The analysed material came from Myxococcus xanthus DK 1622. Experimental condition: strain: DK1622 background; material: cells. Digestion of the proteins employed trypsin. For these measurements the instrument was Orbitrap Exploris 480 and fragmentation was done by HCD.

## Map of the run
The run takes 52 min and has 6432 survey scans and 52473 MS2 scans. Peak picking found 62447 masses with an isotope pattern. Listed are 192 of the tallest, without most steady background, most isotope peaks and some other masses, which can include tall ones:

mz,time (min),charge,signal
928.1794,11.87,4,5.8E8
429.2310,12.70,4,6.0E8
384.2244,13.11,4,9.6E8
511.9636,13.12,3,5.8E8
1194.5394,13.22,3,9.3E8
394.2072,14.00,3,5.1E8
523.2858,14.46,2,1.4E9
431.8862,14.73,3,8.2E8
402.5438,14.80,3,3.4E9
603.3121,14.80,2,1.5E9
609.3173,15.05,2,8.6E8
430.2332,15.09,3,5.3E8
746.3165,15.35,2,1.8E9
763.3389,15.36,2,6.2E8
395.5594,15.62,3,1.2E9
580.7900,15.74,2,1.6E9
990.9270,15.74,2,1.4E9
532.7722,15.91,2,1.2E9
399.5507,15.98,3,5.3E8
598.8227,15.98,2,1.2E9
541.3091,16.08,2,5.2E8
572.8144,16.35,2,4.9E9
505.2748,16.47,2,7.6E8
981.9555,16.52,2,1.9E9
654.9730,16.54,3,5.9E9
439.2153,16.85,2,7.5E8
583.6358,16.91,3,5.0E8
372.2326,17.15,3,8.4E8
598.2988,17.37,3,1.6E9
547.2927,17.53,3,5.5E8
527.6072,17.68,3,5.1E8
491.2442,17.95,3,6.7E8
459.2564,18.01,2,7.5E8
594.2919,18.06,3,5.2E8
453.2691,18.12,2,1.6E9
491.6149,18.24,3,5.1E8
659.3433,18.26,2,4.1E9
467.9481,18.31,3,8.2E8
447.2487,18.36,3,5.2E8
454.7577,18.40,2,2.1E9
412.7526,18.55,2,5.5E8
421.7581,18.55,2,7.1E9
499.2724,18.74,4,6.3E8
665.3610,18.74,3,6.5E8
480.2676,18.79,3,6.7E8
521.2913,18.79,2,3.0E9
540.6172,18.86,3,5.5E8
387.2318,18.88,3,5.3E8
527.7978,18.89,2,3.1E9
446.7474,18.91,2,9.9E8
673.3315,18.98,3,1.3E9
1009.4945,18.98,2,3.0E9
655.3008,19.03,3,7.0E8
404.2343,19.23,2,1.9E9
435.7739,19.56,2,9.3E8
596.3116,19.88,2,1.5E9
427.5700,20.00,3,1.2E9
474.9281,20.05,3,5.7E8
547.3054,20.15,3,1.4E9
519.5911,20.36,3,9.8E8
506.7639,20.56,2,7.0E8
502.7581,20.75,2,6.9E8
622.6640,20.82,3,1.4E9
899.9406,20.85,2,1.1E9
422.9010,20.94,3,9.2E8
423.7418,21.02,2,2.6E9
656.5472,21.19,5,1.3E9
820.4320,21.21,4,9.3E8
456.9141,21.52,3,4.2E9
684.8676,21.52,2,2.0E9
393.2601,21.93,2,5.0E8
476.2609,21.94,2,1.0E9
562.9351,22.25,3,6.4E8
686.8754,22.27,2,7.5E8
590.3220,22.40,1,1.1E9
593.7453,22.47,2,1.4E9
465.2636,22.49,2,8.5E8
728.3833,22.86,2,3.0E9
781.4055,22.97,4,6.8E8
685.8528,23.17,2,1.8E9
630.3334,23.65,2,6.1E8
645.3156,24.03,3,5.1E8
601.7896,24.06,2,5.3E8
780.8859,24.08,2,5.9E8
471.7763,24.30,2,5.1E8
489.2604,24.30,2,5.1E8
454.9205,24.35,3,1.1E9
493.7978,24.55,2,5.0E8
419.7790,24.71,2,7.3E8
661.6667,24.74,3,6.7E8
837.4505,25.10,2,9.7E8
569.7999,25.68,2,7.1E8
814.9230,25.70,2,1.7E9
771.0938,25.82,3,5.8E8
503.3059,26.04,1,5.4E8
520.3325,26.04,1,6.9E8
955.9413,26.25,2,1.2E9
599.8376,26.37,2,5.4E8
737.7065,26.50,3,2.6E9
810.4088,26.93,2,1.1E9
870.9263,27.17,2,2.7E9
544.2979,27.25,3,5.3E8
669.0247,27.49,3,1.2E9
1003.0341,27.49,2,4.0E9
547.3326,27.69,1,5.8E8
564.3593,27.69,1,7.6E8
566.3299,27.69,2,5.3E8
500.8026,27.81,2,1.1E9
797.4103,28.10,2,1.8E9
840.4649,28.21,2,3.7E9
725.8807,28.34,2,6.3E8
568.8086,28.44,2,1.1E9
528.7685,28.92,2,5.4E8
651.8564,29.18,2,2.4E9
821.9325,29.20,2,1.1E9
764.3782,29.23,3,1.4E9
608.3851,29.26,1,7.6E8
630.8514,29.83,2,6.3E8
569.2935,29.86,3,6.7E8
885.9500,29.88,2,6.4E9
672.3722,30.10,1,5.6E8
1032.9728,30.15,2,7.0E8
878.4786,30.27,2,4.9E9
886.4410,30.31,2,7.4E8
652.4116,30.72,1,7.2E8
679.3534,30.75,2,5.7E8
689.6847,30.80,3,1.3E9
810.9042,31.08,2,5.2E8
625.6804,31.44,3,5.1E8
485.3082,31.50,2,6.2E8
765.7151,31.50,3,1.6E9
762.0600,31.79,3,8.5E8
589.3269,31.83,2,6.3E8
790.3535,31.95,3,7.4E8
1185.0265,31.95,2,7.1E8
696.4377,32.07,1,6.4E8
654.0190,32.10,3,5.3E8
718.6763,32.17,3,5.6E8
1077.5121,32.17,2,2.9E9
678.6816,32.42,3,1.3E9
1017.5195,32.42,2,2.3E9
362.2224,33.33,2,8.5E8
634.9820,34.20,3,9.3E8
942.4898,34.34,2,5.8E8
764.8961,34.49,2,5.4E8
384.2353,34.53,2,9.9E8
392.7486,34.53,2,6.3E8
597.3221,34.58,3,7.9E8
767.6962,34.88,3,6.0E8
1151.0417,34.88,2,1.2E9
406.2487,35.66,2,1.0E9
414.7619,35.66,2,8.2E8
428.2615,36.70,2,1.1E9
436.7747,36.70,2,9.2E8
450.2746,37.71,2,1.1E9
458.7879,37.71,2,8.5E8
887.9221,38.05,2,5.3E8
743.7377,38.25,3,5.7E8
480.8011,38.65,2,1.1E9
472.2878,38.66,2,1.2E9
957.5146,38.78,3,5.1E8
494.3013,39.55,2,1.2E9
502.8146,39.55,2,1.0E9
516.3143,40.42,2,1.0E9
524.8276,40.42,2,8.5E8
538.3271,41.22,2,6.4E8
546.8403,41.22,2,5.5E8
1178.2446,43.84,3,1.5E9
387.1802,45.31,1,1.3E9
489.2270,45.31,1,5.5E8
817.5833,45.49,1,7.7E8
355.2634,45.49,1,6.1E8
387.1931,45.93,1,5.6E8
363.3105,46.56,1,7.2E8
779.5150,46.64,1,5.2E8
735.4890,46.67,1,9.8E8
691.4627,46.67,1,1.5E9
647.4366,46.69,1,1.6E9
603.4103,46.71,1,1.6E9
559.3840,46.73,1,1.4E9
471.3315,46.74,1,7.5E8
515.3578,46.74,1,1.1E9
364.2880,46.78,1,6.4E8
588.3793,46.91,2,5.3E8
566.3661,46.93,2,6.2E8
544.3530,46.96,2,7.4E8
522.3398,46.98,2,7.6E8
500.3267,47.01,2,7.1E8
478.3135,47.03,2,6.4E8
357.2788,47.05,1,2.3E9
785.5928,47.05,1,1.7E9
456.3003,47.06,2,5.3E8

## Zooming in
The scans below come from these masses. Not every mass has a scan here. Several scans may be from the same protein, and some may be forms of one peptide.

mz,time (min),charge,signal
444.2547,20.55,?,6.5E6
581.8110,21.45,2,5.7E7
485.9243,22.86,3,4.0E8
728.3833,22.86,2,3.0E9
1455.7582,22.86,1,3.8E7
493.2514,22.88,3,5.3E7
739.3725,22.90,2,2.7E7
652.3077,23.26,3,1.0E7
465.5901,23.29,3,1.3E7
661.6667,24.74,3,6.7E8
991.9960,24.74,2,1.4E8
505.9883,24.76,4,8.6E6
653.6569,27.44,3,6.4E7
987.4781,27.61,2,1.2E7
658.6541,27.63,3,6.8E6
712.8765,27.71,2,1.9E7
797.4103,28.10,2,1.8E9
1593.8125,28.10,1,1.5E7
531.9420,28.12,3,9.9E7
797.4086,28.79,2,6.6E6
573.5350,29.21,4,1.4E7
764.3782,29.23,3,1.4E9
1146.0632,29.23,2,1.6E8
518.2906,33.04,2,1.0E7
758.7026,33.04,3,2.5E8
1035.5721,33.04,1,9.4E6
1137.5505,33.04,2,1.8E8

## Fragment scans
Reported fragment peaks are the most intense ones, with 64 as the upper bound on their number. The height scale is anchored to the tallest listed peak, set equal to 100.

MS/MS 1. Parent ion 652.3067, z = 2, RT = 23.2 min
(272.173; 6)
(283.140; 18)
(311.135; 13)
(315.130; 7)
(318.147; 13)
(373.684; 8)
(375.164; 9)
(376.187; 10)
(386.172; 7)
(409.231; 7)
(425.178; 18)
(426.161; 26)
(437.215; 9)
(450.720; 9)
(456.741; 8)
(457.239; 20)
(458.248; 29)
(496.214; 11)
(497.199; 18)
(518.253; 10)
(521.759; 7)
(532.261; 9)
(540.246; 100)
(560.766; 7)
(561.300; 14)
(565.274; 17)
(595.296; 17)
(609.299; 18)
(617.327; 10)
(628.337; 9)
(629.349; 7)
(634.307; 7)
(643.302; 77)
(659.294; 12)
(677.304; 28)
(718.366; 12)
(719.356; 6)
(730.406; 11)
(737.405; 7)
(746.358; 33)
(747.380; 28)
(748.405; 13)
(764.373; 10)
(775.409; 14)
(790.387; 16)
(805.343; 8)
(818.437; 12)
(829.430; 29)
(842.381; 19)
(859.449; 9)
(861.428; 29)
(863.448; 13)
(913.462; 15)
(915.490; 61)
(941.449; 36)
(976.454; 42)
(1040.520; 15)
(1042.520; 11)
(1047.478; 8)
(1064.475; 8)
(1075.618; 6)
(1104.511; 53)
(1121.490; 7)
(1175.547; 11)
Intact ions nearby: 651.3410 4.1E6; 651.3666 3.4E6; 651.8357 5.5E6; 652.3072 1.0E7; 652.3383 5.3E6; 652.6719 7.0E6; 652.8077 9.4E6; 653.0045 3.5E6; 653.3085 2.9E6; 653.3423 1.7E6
Peptide: QAGADAIHPGYGF (almost certain)
Peak annotations: y3 at 386.172, y5 at 540.246, y6 at 677.304, y7 at 790.387, y9 at 976.454, y10 at 1047.478, y11 at 1104.511, y12 at 1175.547, b8 at 764.373, b9 at 861.428, b4-NH3 at 311.135, b5-H2O at 425.178, b5-NH3 at 426.161, b6-H2O at 496.214, b6-NH3 at 497.199, b7-H2O at 609.299, b8-H2O at 746.358, b8-H2O^2 at 373.684, b10-H2O^2 at 450.720, b11-NH3 at 1064.475, b12-NH3 at 1121.490, b12-H2O^2 at 560.766, prec-H2O^2 at 643.302, int AGAD at 315.130, int PGY at 318.147, int PGYG at 375.164, int DAIH at 437.215

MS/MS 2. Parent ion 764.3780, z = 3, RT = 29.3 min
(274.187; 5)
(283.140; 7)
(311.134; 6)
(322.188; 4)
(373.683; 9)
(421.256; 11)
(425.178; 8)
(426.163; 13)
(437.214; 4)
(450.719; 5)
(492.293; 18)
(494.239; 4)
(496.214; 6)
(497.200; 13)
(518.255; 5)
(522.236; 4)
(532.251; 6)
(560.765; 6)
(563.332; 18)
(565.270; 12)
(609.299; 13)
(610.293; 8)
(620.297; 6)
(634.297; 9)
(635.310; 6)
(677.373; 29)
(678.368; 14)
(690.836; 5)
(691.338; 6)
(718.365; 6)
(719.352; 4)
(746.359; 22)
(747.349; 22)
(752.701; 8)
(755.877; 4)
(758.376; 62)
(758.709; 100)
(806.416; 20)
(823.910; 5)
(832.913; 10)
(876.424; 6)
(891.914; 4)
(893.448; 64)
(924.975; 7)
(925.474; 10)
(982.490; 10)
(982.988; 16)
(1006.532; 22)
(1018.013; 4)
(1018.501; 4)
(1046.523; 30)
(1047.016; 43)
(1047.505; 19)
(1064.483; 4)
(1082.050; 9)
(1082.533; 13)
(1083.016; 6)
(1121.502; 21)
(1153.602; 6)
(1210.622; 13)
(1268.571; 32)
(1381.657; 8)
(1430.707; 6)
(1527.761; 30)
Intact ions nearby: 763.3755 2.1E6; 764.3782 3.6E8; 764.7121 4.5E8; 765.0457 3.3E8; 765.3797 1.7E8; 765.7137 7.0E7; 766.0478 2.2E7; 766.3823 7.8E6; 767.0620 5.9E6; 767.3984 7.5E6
Peptide: QAGADAIHPGYGFLSENAAFVR (almost certain)
Peak annotations: y2 at 274.187, y3 at 421.256, y4 at 492.293, y5 at 563.332, y6 at 677.373, y7 at 806.416, y8 at 893.448, y9 at 1006.532, y10 at 1153.602, y11 at 1210.622, y13 at 1430.707, y14 at 1527.761, y15^2 at 832.913, y17^2 at 924.975, y18^2 at 982.490, y19^2 at 1018.013, y20^2 at 1046.523, y8-NH3 at 876.424, y14-NH3^2 at 755.877, y15-H2O^2 at 823.910, b4-NH3 at 311.134, b5-H2O at 425.178, b5-NH3 at 426.163, b6-H2O at 496.214, b6-NH3 at 497.200, b7-H2O at 609.299, b8-H2O at 746.359, b8-NH3 at 747.349, b8-H2O^2 at 373.683, b10-H2O^2 at 450.719, b11-NH3 at 1064.483, b11-H2O^2 at 532.251, b12-NH3 at 1121.502, b12-H2O^2 at 560.765, b13-NH3 at 1268.571, b13-H2O^2 at 634.297, b14-NH3 at 1381.657, b14-H2O^2 at 690.836, b18-NH3^2 at 891.914, prec-H2O^3 at 758.376, prec-NH3^3 at 758.709, int AIH at 322.188, int DAIH at 437.214, int PGYGF at 522.236, b14-H2O^2 isotope at 691.338, y17^2 isotope at 925.474, y18^2 isotope at 982.988, y20^2 isotope at 1047.016

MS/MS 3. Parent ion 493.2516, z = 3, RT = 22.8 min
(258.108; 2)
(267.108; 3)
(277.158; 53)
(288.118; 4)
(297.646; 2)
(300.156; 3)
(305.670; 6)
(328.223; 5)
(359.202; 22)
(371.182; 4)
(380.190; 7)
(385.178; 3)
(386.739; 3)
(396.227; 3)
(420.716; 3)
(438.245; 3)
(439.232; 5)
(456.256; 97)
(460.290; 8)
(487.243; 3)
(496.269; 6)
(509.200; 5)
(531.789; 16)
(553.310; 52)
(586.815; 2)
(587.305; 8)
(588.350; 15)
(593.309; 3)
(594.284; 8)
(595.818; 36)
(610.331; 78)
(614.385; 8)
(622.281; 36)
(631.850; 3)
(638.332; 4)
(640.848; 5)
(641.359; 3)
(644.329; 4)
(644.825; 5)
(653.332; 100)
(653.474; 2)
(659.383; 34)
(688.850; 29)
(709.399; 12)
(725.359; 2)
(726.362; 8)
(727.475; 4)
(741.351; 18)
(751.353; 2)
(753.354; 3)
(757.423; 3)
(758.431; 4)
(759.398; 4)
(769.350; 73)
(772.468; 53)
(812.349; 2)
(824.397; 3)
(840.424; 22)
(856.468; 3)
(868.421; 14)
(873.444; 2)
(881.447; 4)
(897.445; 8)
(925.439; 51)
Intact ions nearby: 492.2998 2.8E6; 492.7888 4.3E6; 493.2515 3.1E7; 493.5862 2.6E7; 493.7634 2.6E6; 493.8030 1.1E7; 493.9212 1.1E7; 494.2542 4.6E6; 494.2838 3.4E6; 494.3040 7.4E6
Peptide: not identified

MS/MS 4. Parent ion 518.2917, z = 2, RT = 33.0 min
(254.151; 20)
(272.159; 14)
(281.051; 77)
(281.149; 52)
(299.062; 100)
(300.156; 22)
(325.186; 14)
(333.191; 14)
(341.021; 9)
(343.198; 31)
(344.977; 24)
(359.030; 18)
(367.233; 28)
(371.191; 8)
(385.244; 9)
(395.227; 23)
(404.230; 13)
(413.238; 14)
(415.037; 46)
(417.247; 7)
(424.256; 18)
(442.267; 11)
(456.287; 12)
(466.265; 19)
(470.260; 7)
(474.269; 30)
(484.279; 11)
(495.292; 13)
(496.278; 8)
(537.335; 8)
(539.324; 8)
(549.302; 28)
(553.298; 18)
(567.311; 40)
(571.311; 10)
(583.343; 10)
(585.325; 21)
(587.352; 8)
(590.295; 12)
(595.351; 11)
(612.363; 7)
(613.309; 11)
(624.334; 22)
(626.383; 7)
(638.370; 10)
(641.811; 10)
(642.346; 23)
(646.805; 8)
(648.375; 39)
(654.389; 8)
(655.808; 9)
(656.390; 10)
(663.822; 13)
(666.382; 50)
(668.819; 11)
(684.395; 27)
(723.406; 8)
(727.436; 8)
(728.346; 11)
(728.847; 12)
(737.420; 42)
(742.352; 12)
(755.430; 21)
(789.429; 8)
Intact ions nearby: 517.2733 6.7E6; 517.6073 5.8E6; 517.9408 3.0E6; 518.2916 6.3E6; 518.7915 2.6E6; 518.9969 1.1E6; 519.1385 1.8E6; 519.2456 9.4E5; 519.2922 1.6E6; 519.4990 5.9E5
Peptide: ELGIATVAVY (almost certain)
Peak annotations: y2 at 281.149, b3 at 300.156, b4 at 413.238, b5 at 484.279, b6 at 585.325, b7 at 684.395, b8 at 755.430, b4-H2O at 395.227, b5-H2O at 466.265, b6-H2O at 567.311, b7-H2O at 666.382, b8-H2O at 737.420, a3 at 272.159, a4 at 385.244, a8 at 727.436, int GIAT at 343.198

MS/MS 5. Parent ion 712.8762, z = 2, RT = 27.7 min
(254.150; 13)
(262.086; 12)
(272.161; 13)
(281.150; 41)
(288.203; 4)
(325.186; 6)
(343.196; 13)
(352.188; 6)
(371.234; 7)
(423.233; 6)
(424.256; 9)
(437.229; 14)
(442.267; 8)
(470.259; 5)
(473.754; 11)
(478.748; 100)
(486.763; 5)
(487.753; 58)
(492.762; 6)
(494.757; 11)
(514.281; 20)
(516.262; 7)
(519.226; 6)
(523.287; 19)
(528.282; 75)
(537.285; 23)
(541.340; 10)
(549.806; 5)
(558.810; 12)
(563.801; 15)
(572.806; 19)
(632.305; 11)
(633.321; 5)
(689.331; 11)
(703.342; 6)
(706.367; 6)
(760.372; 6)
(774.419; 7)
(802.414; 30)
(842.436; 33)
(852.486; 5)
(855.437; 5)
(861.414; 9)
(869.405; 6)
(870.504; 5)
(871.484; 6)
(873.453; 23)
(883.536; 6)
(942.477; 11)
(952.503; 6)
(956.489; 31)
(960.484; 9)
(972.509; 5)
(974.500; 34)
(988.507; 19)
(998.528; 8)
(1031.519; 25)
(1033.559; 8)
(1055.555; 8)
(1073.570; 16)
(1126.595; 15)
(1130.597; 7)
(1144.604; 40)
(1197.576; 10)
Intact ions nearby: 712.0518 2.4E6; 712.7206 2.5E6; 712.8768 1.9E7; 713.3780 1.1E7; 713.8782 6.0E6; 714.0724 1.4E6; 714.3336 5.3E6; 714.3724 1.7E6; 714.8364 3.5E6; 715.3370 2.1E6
Compared with scan 4, this peptide measures about 389.17 Da heavier. Shared peaks include scan 4's y2. Moved by the same mass: that scan's b3 to 689.331 (b6 here), b4 to 802.414 (b7 here), b5 to 873.453 (b8 here), b6 to 974.500 (b9 here), b7 to 1073.570 (b10 here).
Peptide: TC(cam)KELGIATVAVY (almost certain)
Peak annotations: y2 at 281.150, y3 at 352.188, b2 at 262.086, b4 at 519.226, b5 at 632.305, b6 at 689.331, b7 at 802.414, b8 at 873.453, b8^2 at 437.229, b9 at 974.500, b9^2 at 487.753, b10 at 1073.570, b10^2 at 537.285, b11 at 1144.604, b11^2 at 572.806, b8-H2O at 855.437, b9-H2O at 956.489, b9-H2O^2 at 478.748, b10-H2O at 1055.555, b10-H2O^2 at 528.282, b11-H2O at 1126.595, b11-H2O^2 at 563.801, a7 at 774.419, int ATV-H2O at 254.150, int ATV at 272.161, int GIAT at 343.196

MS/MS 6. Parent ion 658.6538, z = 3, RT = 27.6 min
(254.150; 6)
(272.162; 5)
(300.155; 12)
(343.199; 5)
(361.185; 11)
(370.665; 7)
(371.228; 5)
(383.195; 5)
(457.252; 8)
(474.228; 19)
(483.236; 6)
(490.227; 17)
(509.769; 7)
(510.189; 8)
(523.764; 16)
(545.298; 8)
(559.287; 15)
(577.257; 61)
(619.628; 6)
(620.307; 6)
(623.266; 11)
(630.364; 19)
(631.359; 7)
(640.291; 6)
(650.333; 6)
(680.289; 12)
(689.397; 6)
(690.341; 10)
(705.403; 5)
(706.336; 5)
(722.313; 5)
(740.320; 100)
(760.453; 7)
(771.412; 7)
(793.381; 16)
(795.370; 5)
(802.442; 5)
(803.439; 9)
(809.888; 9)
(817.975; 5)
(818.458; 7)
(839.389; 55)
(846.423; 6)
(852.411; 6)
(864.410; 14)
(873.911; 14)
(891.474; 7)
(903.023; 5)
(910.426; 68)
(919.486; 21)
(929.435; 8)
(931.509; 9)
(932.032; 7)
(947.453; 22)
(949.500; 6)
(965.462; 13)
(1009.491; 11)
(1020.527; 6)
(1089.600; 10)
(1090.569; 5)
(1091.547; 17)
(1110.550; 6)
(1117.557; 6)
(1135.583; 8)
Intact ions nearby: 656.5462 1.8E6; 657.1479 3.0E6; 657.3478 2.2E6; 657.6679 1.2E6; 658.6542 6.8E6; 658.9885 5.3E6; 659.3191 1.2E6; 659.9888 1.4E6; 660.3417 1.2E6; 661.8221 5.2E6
Peptide: TC(triox)KELGIATVAVYSEADR (highly likely)
Peak annotations: y3 at 361.185, y4 at 490.227, y5 at 577.257, y6 at 740.320, y6^2 at 370.665, y7 at 839.389, y8 at 910.426, y9 at 1009.491, y10 at 1110.550, b4 at 510.189, b5 at 623.266, b6 at 680.289, b7 at 793.381, b8 at 864.410, b9 at 965.462, b9^2 at 483.236, b11 at 1135.583, y6-H2O at 722.313, b9-H2O at 947.453, b9-H2O^2 at 474.228, b10-H2O^2 at 523.764, b11-H2O at 1117.557, b11-H2O^2 at 559.287, b13-H2O^2 at 690.341, int ATV-H2O at 254.150, int ATV at 272.162, int ELG at 300.155, int GIAT at 343.199, int KEL at 371.228

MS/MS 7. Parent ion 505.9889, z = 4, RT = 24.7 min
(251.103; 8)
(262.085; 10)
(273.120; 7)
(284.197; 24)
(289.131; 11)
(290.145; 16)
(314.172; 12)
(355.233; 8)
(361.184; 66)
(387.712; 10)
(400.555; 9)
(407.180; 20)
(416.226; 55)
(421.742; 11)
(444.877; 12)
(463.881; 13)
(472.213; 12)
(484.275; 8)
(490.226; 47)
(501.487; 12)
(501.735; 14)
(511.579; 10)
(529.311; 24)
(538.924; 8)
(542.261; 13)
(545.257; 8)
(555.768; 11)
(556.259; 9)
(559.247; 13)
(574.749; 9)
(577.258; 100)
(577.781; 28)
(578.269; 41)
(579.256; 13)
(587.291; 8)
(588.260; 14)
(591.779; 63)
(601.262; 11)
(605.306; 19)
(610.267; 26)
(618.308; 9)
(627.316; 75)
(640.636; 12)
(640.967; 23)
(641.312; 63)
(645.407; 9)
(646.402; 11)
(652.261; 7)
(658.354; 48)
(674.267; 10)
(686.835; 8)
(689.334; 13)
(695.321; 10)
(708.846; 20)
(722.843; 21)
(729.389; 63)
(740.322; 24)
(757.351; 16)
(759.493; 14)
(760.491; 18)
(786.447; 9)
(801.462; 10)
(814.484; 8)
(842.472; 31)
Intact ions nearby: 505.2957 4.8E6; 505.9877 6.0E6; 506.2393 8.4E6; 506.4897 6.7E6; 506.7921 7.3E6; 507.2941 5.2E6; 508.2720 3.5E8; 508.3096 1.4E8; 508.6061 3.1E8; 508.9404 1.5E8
Peptide: none found

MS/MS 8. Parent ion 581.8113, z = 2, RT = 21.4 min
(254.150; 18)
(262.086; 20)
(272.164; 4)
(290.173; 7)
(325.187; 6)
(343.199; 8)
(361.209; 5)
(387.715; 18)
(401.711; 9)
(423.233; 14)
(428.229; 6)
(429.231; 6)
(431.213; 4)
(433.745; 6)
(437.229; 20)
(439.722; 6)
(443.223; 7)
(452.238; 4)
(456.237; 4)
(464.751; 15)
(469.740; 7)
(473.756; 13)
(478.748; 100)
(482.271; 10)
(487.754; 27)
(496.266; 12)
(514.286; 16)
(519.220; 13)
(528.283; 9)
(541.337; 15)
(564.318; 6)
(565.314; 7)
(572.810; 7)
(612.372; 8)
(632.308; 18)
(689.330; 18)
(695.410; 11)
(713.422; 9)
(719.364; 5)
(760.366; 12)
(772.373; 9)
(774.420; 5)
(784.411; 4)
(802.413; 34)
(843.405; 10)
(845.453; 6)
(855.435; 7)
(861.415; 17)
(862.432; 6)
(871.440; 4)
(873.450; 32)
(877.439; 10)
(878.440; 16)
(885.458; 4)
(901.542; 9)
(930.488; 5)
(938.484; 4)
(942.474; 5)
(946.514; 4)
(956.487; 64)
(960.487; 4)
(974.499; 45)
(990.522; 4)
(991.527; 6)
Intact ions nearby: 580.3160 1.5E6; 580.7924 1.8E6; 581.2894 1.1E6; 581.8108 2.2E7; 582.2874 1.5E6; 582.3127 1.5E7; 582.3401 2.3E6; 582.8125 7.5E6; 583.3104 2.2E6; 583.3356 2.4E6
Relative to scan 5, this peptide measures about 262.13 Da lighter. The peaks in common include scan 5's b4, b5, b6, b7, b8, b8^2, b9 and b9^2.
Peptide: TC(cam)KELGIATVA (almost certain)
Peak annotations: y3 at 290.173, y4 at 361.209, y9 at 901.542, b2 at 262.086, b4 at 519.220, b5 at 632.308, b6 at 689.330, b7 at 802.413, b7^2 at 401.711, b8 at 873.450, b8^2 at 437.229, b9 at 974.499, b9^2 at 487.754, y3-H2O at 272.164, y4-H2O at 343.199, b8-H2O at 855.435, b9-H2O at 956.487, b9-H2O^2 at 478.748, b10-H2O^2 at 528.283, a7 at 774.420, a8 at 845.453, prec-H2O^2 at 572.810

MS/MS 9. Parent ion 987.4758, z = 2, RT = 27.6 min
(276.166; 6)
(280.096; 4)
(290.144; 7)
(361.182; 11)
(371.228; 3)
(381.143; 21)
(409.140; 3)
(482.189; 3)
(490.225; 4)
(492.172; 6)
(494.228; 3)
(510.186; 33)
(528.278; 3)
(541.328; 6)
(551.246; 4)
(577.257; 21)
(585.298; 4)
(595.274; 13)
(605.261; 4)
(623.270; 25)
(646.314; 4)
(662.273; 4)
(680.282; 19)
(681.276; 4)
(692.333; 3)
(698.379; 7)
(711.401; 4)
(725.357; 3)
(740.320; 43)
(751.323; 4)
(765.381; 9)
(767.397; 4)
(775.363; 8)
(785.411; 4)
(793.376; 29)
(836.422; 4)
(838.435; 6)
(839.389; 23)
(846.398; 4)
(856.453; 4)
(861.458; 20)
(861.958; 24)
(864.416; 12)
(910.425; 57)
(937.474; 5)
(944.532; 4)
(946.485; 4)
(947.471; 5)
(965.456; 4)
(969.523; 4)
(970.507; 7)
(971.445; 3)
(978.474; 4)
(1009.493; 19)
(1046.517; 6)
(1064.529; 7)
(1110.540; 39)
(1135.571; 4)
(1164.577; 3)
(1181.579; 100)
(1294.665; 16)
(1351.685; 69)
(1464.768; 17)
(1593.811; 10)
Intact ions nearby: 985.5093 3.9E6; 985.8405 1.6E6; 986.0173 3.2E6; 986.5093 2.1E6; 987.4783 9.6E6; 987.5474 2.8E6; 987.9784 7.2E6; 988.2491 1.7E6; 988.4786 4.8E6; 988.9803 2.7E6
The same neutral mass as scan 6, in a different charge state and at about the same time. Shared peaks include scan 6's y3, y4, y5, y6, y7, y8, y9 and y10.
Peptide: TC(triox)KELGIATVAVYSEADR (more likely than not)
Peak annotations: y2 at 290.144, y3 at 361.182, y4 at 490.225, y5 at 577.257, y6 at 740.320, y7 at 839.389, y8 at 910.425, y9 at 1009.493, y10 at 1110.540, y11 at 1181.579, y12 at 1294.665, y13 at 1351.685, y14 at 1464.768, y15 at 1593.811, y16^2 at 861.458, b3 at 381.143, b4 at 510.186, b5 at 623.270, b7 at 793.376, b8 at 864.416, b9 at 965.456, b10 at 1064.529, b11 at 1135.571, b4-H2O at 492.172, b5-H2O at 605.261, b7-H2O at 775.363, b8-H2O at 846.398, b10-H2O at 1046.517, a4 at 482.189, a5 at 595.274, a7 at 765.381, a8 at 836.422, prec-H2O^2 at 978.474, int C(triox)K at 280.096, int KEL at 371.228, int C(triox)KE at 409.140, y16^2 isotope at 861.958

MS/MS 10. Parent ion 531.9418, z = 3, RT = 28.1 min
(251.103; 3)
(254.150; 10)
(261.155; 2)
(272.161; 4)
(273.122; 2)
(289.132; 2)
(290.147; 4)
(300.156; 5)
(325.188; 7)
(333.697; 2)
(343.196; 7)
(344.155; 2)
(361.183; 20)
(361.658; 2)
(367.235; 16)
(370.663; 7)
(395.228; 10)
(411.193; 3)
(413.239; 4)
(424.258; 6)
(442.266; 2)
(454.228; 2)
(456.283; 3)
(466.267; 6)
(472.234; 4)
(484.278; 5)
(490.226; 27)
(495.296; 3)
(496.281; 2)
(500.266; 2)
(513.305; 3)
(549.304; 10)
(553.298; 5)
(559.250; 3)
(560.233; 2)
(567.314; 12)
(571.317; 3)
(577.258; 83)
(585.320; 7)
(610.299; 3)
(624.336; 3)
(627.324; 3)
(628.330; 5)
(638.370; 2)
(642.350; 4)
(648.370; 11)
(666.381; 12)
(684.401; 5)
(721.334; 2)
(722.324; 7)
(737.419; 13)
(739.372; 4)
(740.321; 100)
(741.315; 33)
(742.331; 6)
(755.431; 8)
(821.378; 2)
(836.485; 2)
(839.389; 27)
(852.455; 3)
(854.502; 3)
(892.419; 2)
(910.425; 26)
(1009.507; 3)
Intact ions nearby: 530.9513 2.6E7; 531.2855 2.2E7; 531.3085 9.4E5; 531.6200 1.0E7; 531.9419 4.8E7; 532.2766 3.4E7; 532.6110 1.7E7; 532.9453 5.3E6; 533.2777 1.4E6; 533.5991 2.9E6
Compared with scan 4, the neutral mass is about 558.23 Da heavier. The peaks in common include that scan's b3, b4, b5, b6, b7 and b8. Moved by the same mass: that scan's y2 to 839.389 (y7 here).
Peptide: ELGIATVAVYSEADR (almost certain)
Peak annotations: y2 at 290.147, y3 at 361.183, y4 at 490.226, y5 at 577.258, y5^2 at 289.132, y6 at 740.321, y6^2 at 370.663, y7 at 839.389, y8 at 910.425, y9 at 1009.507, b3 at 300.156, b4 at 413.239, b5 at 484.278, b6 at 585.320, b7 at 684.401, b8 at 755.431, b9 at 854.502, y2-NH3 at 273.122, y3-NH3 at 344.155, y5-H2O at 559.250, y5-NH3 at 560.233, y6-H2O^2 at 361.658, y7-H2O at 821.378, y7-H2O^2 at 411.193, y8-H2O at 892.419, b4-H2O at 395.228, b5-H2O at 466.267, b6-H2O at 567.314, b7-H2O at 666.381, b8-H2O at 737.419, b9-H2O at 836.485, a3 at 272.161, a5 at 456.283, int YS at 251.103, int GIAT at 343.196

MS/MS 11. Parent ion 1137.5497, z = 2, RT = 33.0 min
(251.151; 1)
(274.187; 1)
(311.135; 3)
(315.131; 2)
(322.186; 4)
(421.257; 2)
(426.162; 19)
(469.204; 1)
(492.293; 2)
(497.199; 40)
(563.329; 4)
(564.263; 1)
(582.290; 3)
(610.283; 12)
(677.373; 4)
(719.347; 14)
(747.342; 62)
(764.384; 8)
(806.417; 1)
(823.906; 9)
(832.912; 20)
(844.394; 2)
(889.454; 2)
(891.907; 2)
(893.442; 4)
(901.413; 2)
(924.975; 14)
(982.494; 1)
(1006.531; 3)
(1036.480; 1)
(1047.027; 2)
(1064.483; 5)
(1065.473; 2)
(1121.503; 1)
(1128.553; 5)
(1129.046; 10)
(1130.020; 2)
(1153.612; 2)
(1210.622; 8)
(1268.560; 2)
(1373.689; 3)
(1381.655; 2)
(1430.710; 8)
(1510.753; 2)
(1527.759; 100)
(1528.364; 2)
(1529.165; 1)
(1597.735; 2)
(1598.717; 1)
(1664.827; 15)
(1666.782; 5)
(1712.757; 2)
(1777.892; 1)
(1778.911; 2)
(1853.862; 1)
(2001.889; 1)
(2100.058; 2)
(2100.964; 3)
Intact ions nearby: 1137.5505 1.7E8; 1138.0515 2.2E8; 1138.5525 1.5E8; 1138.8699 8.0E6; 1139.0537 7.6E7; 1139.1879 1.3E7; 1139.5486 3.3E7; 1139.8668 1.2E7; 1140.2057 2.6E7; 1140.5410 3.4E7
Against scan 2, this peptide measures about 17.03 Da lighter. Shared peaks include scan 2's y8, y9, y11, y13, y14, y15^2, y17^2 and y18^2.
Peptide: (pyro)-QAGADAIHPGYGFLSENAAFVR (almost certain)
Peak annotations: y2 at 274.187, y3 at 421.257, y4 at 492.293, y5 at 563.329, y6 at 677.373, y7 at 806.417, y8 at 893.442, y9 at 1006.531, y11 at 1210.622, y12 at 1373.689, y13 at 1430.710, y14 at 1527.759, y14^2 at 764.384, y15 at 1664.827, y15^2 at 832.912, y16 at 1777.892, y16^2 at 889.454, y17^2 at 924.975, y18^2 at 982.494, b4 at 311.135, b5 at 426.162, b6 at 497.199, b7 at 610.283, b8 at 747.342, b9 at 844.394, b10 at 901.413, b11 at 1064.483, b12 at 1121.503, b13 at 1268.560, b14 at 1381.655, b16 at 1597.735, b18^2 at 891.907, y15-H2O^2 at 823.906, a6 at 469.204, a7 at 582.290, a8 at 719.347, a11 at 1036.480, prec-H2O^2 at 1128.553, prec-NH3^2 at 1129.046, int IH at 251.151, int ENA at 315.131, int AIH at 322.186

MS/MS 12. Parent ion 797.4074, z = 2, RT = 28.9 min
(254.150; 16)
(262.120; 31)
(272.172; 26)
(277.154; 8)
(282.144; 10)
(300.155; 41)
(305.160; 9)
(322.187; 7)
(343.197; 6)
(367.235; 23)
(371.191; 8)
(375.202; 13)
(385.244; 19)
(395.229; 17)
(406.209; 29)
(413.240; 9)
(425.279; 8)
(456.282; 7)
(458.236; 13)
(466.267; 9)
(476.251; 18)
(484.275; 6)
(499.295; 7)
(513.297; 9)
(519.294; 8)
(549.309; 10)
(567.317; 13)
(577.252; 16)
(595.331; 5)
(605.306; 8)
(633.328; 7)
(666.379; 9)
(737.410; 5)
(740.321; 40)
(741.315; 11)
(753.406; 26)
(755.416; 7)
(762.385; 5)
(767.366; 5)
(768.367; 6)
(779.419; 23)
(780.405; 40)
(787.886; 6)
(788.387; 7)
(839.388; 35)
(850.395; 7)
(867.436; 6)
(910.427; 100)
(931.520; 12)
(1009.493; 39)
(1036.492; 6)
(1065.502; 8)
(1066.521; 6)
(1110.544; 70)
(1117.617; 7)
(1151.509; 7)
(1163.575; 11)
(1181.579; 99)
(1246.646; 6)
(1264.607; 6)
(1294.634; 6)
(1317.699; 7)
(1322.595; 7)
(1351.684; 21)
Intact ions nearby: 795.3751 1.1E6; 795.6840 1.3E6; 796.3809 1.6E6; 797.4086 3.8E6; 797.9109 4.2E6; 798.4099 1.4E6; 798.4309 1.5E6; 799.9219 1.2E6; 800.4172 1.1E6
Same neutral mass as scan 10, at another charge. Recurring here: that scan's b3, b4, b5, y5, y6, y7, y8 and y9.
Peptide: ELGIATVAVYSEADR (almost certain)
Peak annotations: y5 at 577.252, y6 at 740.321, y7 at 839.388, y8 at 910.427, y9 at 1009.493, y10 at 1110.544, y11 at 1181.579, y13 at 1351.684, b3 at 300.155, b4 at 413.240, b5 at 484.275, y11-H2O at 1163.575, b3-H2O at 282.144, b4-H2O at 395.229, b5-H2O at 466.267, b6-H2O at 567.317, b7-H2O at 666.379, a4 at 385.244, a5 at 456.282, int GIAT at 343.197

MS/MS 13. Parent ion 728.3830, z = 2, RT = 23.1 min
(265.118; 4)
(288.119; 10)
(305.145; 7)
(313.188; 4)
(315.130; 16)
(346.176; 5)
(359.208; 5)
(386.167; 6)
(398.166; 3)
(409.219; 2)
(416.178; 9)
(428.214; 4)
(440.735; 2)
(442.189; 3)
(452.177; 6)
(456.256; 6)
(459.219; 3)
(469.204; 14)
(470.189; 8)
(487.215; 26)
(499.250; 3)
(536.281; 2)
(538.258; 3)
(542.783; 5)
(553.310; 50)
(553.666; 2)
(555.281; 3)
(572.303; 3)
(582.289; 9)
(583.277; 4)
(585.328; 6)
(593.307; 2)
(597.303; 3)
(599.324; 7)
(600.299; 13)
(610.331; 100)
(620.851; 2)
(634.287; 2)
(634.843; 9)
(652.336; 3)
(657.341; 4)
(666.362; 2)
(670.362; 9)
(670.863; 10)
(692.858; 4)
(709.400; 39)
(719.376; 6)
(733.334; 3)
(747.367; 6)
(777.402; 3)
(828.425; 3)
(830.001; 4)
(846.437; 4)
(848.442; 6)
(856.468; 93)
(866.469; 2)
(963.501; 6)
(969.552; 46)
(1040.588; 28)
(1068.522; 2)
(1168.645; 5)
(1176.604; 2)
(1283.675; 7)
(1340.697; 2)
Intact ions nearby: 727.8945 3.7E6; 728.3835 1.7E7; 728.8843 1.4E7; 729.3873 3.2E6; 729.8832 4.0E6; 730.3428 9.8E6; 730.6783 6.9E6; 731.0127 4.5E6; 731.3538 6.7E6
Peptide: TADQAIFVGPPPSR (almost certain)
Peak annotations: y3 at 359.208, y4 at 456.256, y5 at 553.310, y6 at 610.331, y7 at 709.400, y8 at 856.468, y9 at 969.552, y10 at 1040.588, y11 at 1168.645, y12 at 1283.675, b3 at 288.119, b4 at 416.178, b5 at 487.215, b6 at 600.299, b7 at 747.367, b8 at 846.437, y5-NH3 at 536.281, y6-NH3 at 593.307, b4-H2O at 398.166, b5-H2O at 469.204, b5-NH3 at 470.189, b6-H2O at 582.289, b6-NH3 at 583.277, b8-H2O at 828.425, b12-H2O at 1176.604, a5 at 459.219, a6 at 572.303, prec-H2O^2 at 719.376, int QAI at 313.188, int ADQ at 315.130, int ADQA at 386.167, int DQAI at 428.214

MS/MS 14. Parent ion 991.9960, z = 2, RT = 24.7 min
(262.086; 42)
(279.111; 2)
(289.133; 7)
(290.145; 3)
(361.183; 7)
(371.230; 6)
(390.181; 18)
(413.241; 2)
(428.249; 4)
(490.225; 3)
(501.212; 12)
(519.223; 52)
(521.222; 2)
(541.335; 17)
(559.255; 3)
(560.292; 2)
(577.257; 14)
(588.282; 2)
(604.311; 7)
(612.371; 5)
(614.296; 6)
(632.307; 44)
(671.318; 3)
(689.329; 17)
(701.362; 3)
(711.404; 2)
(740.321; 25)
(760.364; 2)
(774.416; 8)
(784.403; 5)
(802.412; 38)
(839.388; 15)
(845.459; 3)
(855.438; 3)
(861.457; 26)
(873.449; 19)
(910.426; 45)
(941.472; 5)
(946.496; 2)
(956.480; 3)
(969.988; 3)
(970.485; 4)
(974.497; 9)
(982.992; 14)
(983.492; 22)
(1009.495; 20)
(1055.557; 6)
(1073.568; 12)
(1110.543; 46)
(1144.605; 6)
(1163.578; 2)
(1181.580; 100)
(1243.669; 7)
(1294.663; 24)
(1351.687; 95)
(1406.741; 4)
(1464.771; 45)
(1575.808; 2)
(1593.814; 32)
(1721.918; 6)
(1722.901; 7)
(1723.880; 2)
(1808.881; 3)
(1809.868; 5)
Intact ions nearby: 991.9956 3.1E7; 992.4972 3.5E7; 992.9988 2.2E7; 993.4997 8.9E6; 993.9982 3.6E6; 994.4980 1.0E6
Against scan 6, this peptide measures about 9.04 Da heavier. Recurring here: scan 6's y3, y4, y5, y6, y7, y8, y9 and y10. Shifted by that mass: scan 6's b4 to 519.223, b5 to 632.307, b6 to 689.329, b7 to 802.412, b8 to 873.449.
Peptide: TC(cam)KELGIATVAVYSEADR (almost certain)
Peak annotations: y2 at 290.145, y3 at 361.183, y4 at 490.225, y5 at 577.257, y6 at 740.321, y7 at 839.388, y8 at 910.426, y9 at 1009.495, y10 at 1110.543, y11 at 1181.580, y12 at 1294.663, y13 at 1351.687, y14 at 1464.771, y15 at 1593.814, y16 at 1721.918, y16^2 at 861.457, y17^2 at 941.472, b2 at 262.086, b3 at 390.181, b4 at 519.223, b5 at 632.307, b6 at 689.329, b7 at 802.412, b8 at 873.449, b9 at 974.497, b10 at 1073.568, b11 at 1144.605, b12 at 1243.669, b13 at 1406.741, b17 at 1808.881, y11-H2O at 1163.578, y15-H2O at 1575.808, b4-H2O at 501.212, b5-H2O at 614.296, b6-H2O at 671.318, b7-H2O at 784.403, b8-H2O at 855.438, b9-H2O at 956.480, b10-H2O at 1055.557, a5 at 604.311, a7 at 774.416, a8 at 845.459, prec-H2O^2 at 982.992, prec-NH3^2 at 983.492, int C(cam)K at 289.133, int KEL at 371.230, int ELGI at 413.241, int KELG at 428.249

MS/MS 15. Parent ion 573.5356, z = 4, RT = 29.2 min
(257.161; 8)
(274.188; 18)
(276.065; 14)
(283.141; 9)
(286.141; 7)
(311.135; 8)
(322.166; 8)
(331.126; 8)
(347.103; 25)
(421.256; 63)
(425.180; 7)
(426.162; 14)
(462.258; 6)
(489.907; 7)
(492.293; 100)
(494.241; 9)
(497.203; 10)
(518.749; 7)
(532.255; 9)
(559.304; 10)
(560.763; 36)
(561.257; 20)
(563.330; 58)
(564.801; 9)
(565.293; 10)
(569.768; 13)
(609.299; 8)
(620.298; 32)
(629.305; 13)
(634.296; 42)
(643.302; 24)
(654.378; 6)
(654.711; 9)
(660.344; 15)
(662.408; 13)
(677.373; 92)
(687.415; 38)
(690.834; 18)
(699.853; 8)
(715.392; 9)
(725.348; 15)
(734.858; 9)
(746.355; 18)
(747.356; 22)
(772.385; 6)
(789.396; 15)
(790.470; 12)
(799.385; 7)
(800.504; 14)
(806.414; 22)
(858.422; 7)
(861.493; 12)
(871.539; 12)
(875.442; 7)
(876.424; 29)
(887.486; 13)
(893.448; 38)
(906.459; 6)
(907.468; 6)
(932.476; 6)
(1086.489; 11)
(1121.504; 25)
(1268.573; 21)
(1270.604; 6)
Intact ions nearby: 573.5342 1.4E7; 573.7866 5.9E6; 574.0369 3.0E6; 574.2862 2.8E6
The same neutral mass as scan 2, in a different charge state and at about the same time. Shared peaks include scan 2's y2, y3, y4, y5, y6, y7 and y8.
Peptide: QAGADAIHPGYGFLSENAAFVR (highly likely)
Peak annotations: y2 at 274.188, y3 at 421.256, y4 at 492.293, y5 at 563.330, y6 at 677.373, y7 at 806.414, y8 at 893.448, b12^2 at 569.768, b13^2 at 643.302, y2-NH3 at 257.161, y6-NH3 at 660.344, y7-NH3 at 789.396, y8-H2O at 875.442, y8-NH3 at 876.424, b4-NH3 at 311.135, b5-H2O at 425.180, b5-NH3 at 426.162, b6-NH3 at 497.203, b7-H2O at 609.299, b8-H2O at 746.355, b11-H2O^2 at 532.255, b12-NH3 at 1121.504, b12-H2O^2 at 560.763, b12-NH3^2 at 561.257, b13-NH3 at 1268.573, b13-H2O^2 at 634.296, b14-H2O^2 at 690.834, int SEN at 331.126

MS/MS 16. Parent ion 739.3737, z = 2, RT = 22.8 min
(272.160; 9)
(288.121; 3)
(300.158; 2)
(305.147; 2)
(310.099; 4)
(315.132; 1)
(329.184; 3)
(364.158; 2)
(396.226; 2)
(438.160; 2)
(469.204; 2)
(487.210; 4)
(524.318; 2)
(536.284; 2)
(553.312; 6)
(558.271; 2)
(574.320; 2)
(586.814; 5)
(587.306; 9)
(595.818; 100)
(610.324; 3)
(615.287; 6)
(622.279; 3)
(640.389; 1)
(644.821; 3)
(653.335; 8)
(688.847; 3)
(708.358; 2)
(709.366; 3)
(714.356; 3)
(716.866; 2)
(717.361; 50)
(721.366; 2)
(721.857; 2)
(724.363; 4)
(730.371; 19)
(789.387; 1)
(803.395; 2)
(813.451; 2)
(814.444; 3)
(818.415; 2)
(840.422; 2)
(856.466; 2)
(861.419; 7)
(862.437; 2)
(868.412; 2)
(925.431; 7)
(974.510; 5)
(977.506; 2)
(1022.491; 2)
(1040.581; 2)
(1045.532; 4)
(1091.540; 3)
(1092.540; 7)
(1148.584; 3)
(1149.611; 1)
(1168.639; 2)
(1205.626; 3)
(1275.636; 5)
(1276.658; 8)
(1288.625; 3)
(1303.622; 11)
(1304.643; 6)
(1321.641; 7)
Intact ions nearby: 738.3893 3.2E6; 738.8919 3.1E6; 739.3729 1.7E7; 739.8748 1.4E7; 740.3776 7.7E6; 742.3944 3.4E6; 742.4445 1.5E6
Relative to scan 13, this peptide measures about 21.98 Da heavier. The peaks in common include scan 13's y5, y6, y8, y10 and y11. Shifted by that mass: scan 13's b3 to 310.099, b4 to 438.160, b6 to 622.279, b8 to 868.412.
Peptide: TADQAIFVGPPPSR, carrying a sodium ion in place of a proton (+21.982 Da) at an undetermined site (highly likely)
Peak annotations: y5 at 553.312, y6 at 610.324, y8 at 856.466, y10 at 1040.581, y11 at 1168.639, y12^2 at 653.335, y13^2 at 688.847, b3 at 310.099, b4 at 438.160, b6 at 622.279, b8 at 868.412, b9 at 925.431, b10 at 1022.491, b13 at 1303.622, y5-NH3 at 536.284, y12-NH3 at 1288.625, y12-NH3^2 at 644.821, a8 at 840.422, prec-H2O^2 at 730.371

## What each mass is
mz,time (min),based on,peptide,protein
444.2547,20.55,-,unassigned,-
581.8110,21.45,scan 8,TC(cam)KELGIATVA,pccA
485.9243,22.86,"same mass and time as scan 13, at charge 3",TADQAIFVGPPPSR,pccA
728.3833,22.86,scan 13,TADQAIFVGPPPSR,pccA
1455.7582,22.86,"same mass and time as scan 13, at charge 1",TADQAIFVGPPPSR,pccA
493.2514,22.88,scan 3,unassigned,-
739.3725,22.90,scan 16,"TADQAIFVGPPPSR, carrying a sodium ion in place of a proton (+21.982 Da) at an undetermined site",pccA
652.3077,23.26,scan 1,QAGADAIHPGYGF,pccA
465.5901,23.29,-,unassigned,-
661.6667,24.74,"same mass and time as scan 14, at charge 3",TC(cam)KELGIATVAVYSEADR,pccA
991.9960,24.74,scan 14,TC(cam)KELGIATVAVYSEADR,pccA
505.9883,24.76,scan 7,unassigned,-
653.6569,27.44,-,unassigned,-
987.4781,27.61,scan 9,TC(triox)KELGIATVAVYSEADR (uncertain),"pccA, if the peptide is right"
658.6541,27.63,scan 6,TC(triox)KELGIATVAVYSEADR,pccA
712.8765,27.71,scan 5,TC(cam)KELGIATVAVY,pccA
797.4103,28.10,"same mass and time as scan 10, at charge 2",ELGIATVAVYSEADR,pccA
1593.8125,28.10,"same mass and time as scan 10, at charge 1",ELGIATVAVYSEADR,pccA
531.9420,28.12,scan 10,ELGIATVAVYSEADR,pccA
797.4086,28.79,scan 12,ELGIATVAVYSEADR,pccA
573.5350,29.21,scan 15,QAGADAIHPGYGFLSENAAFVR,pccA
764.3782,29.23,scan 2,QAGADAIHPGYGFLSENAAFVR,pccA
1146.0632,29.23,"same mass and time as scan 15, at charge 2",QAGADAIHPGYGFLSENAAFVR,pccA
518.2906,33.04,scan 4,ELGIATVAVY,pccA
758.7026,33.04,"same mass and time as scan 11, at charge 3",(pyro)-QAGADAIHPGYGFLSENAAFVR,pccA
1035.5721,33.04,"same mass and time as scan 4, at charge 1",ELGIATVAVY,pccA
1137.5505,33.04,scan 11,(pyro)-QAGADAIHPGYGFLSENAAFVR,pccA

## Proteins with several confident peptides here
- Scans 1, 2, 4, 5, 6, 8, 10, 11, 12, 13, 14, 15 and 16: 8 peptides of Propionyl-CoA carboxylase, alpha subunit (pccA, Q1DDA2). These scans cover residues 22-39, 46-59 and 74-95 of its 505 residues. Scan 9 may belong here too.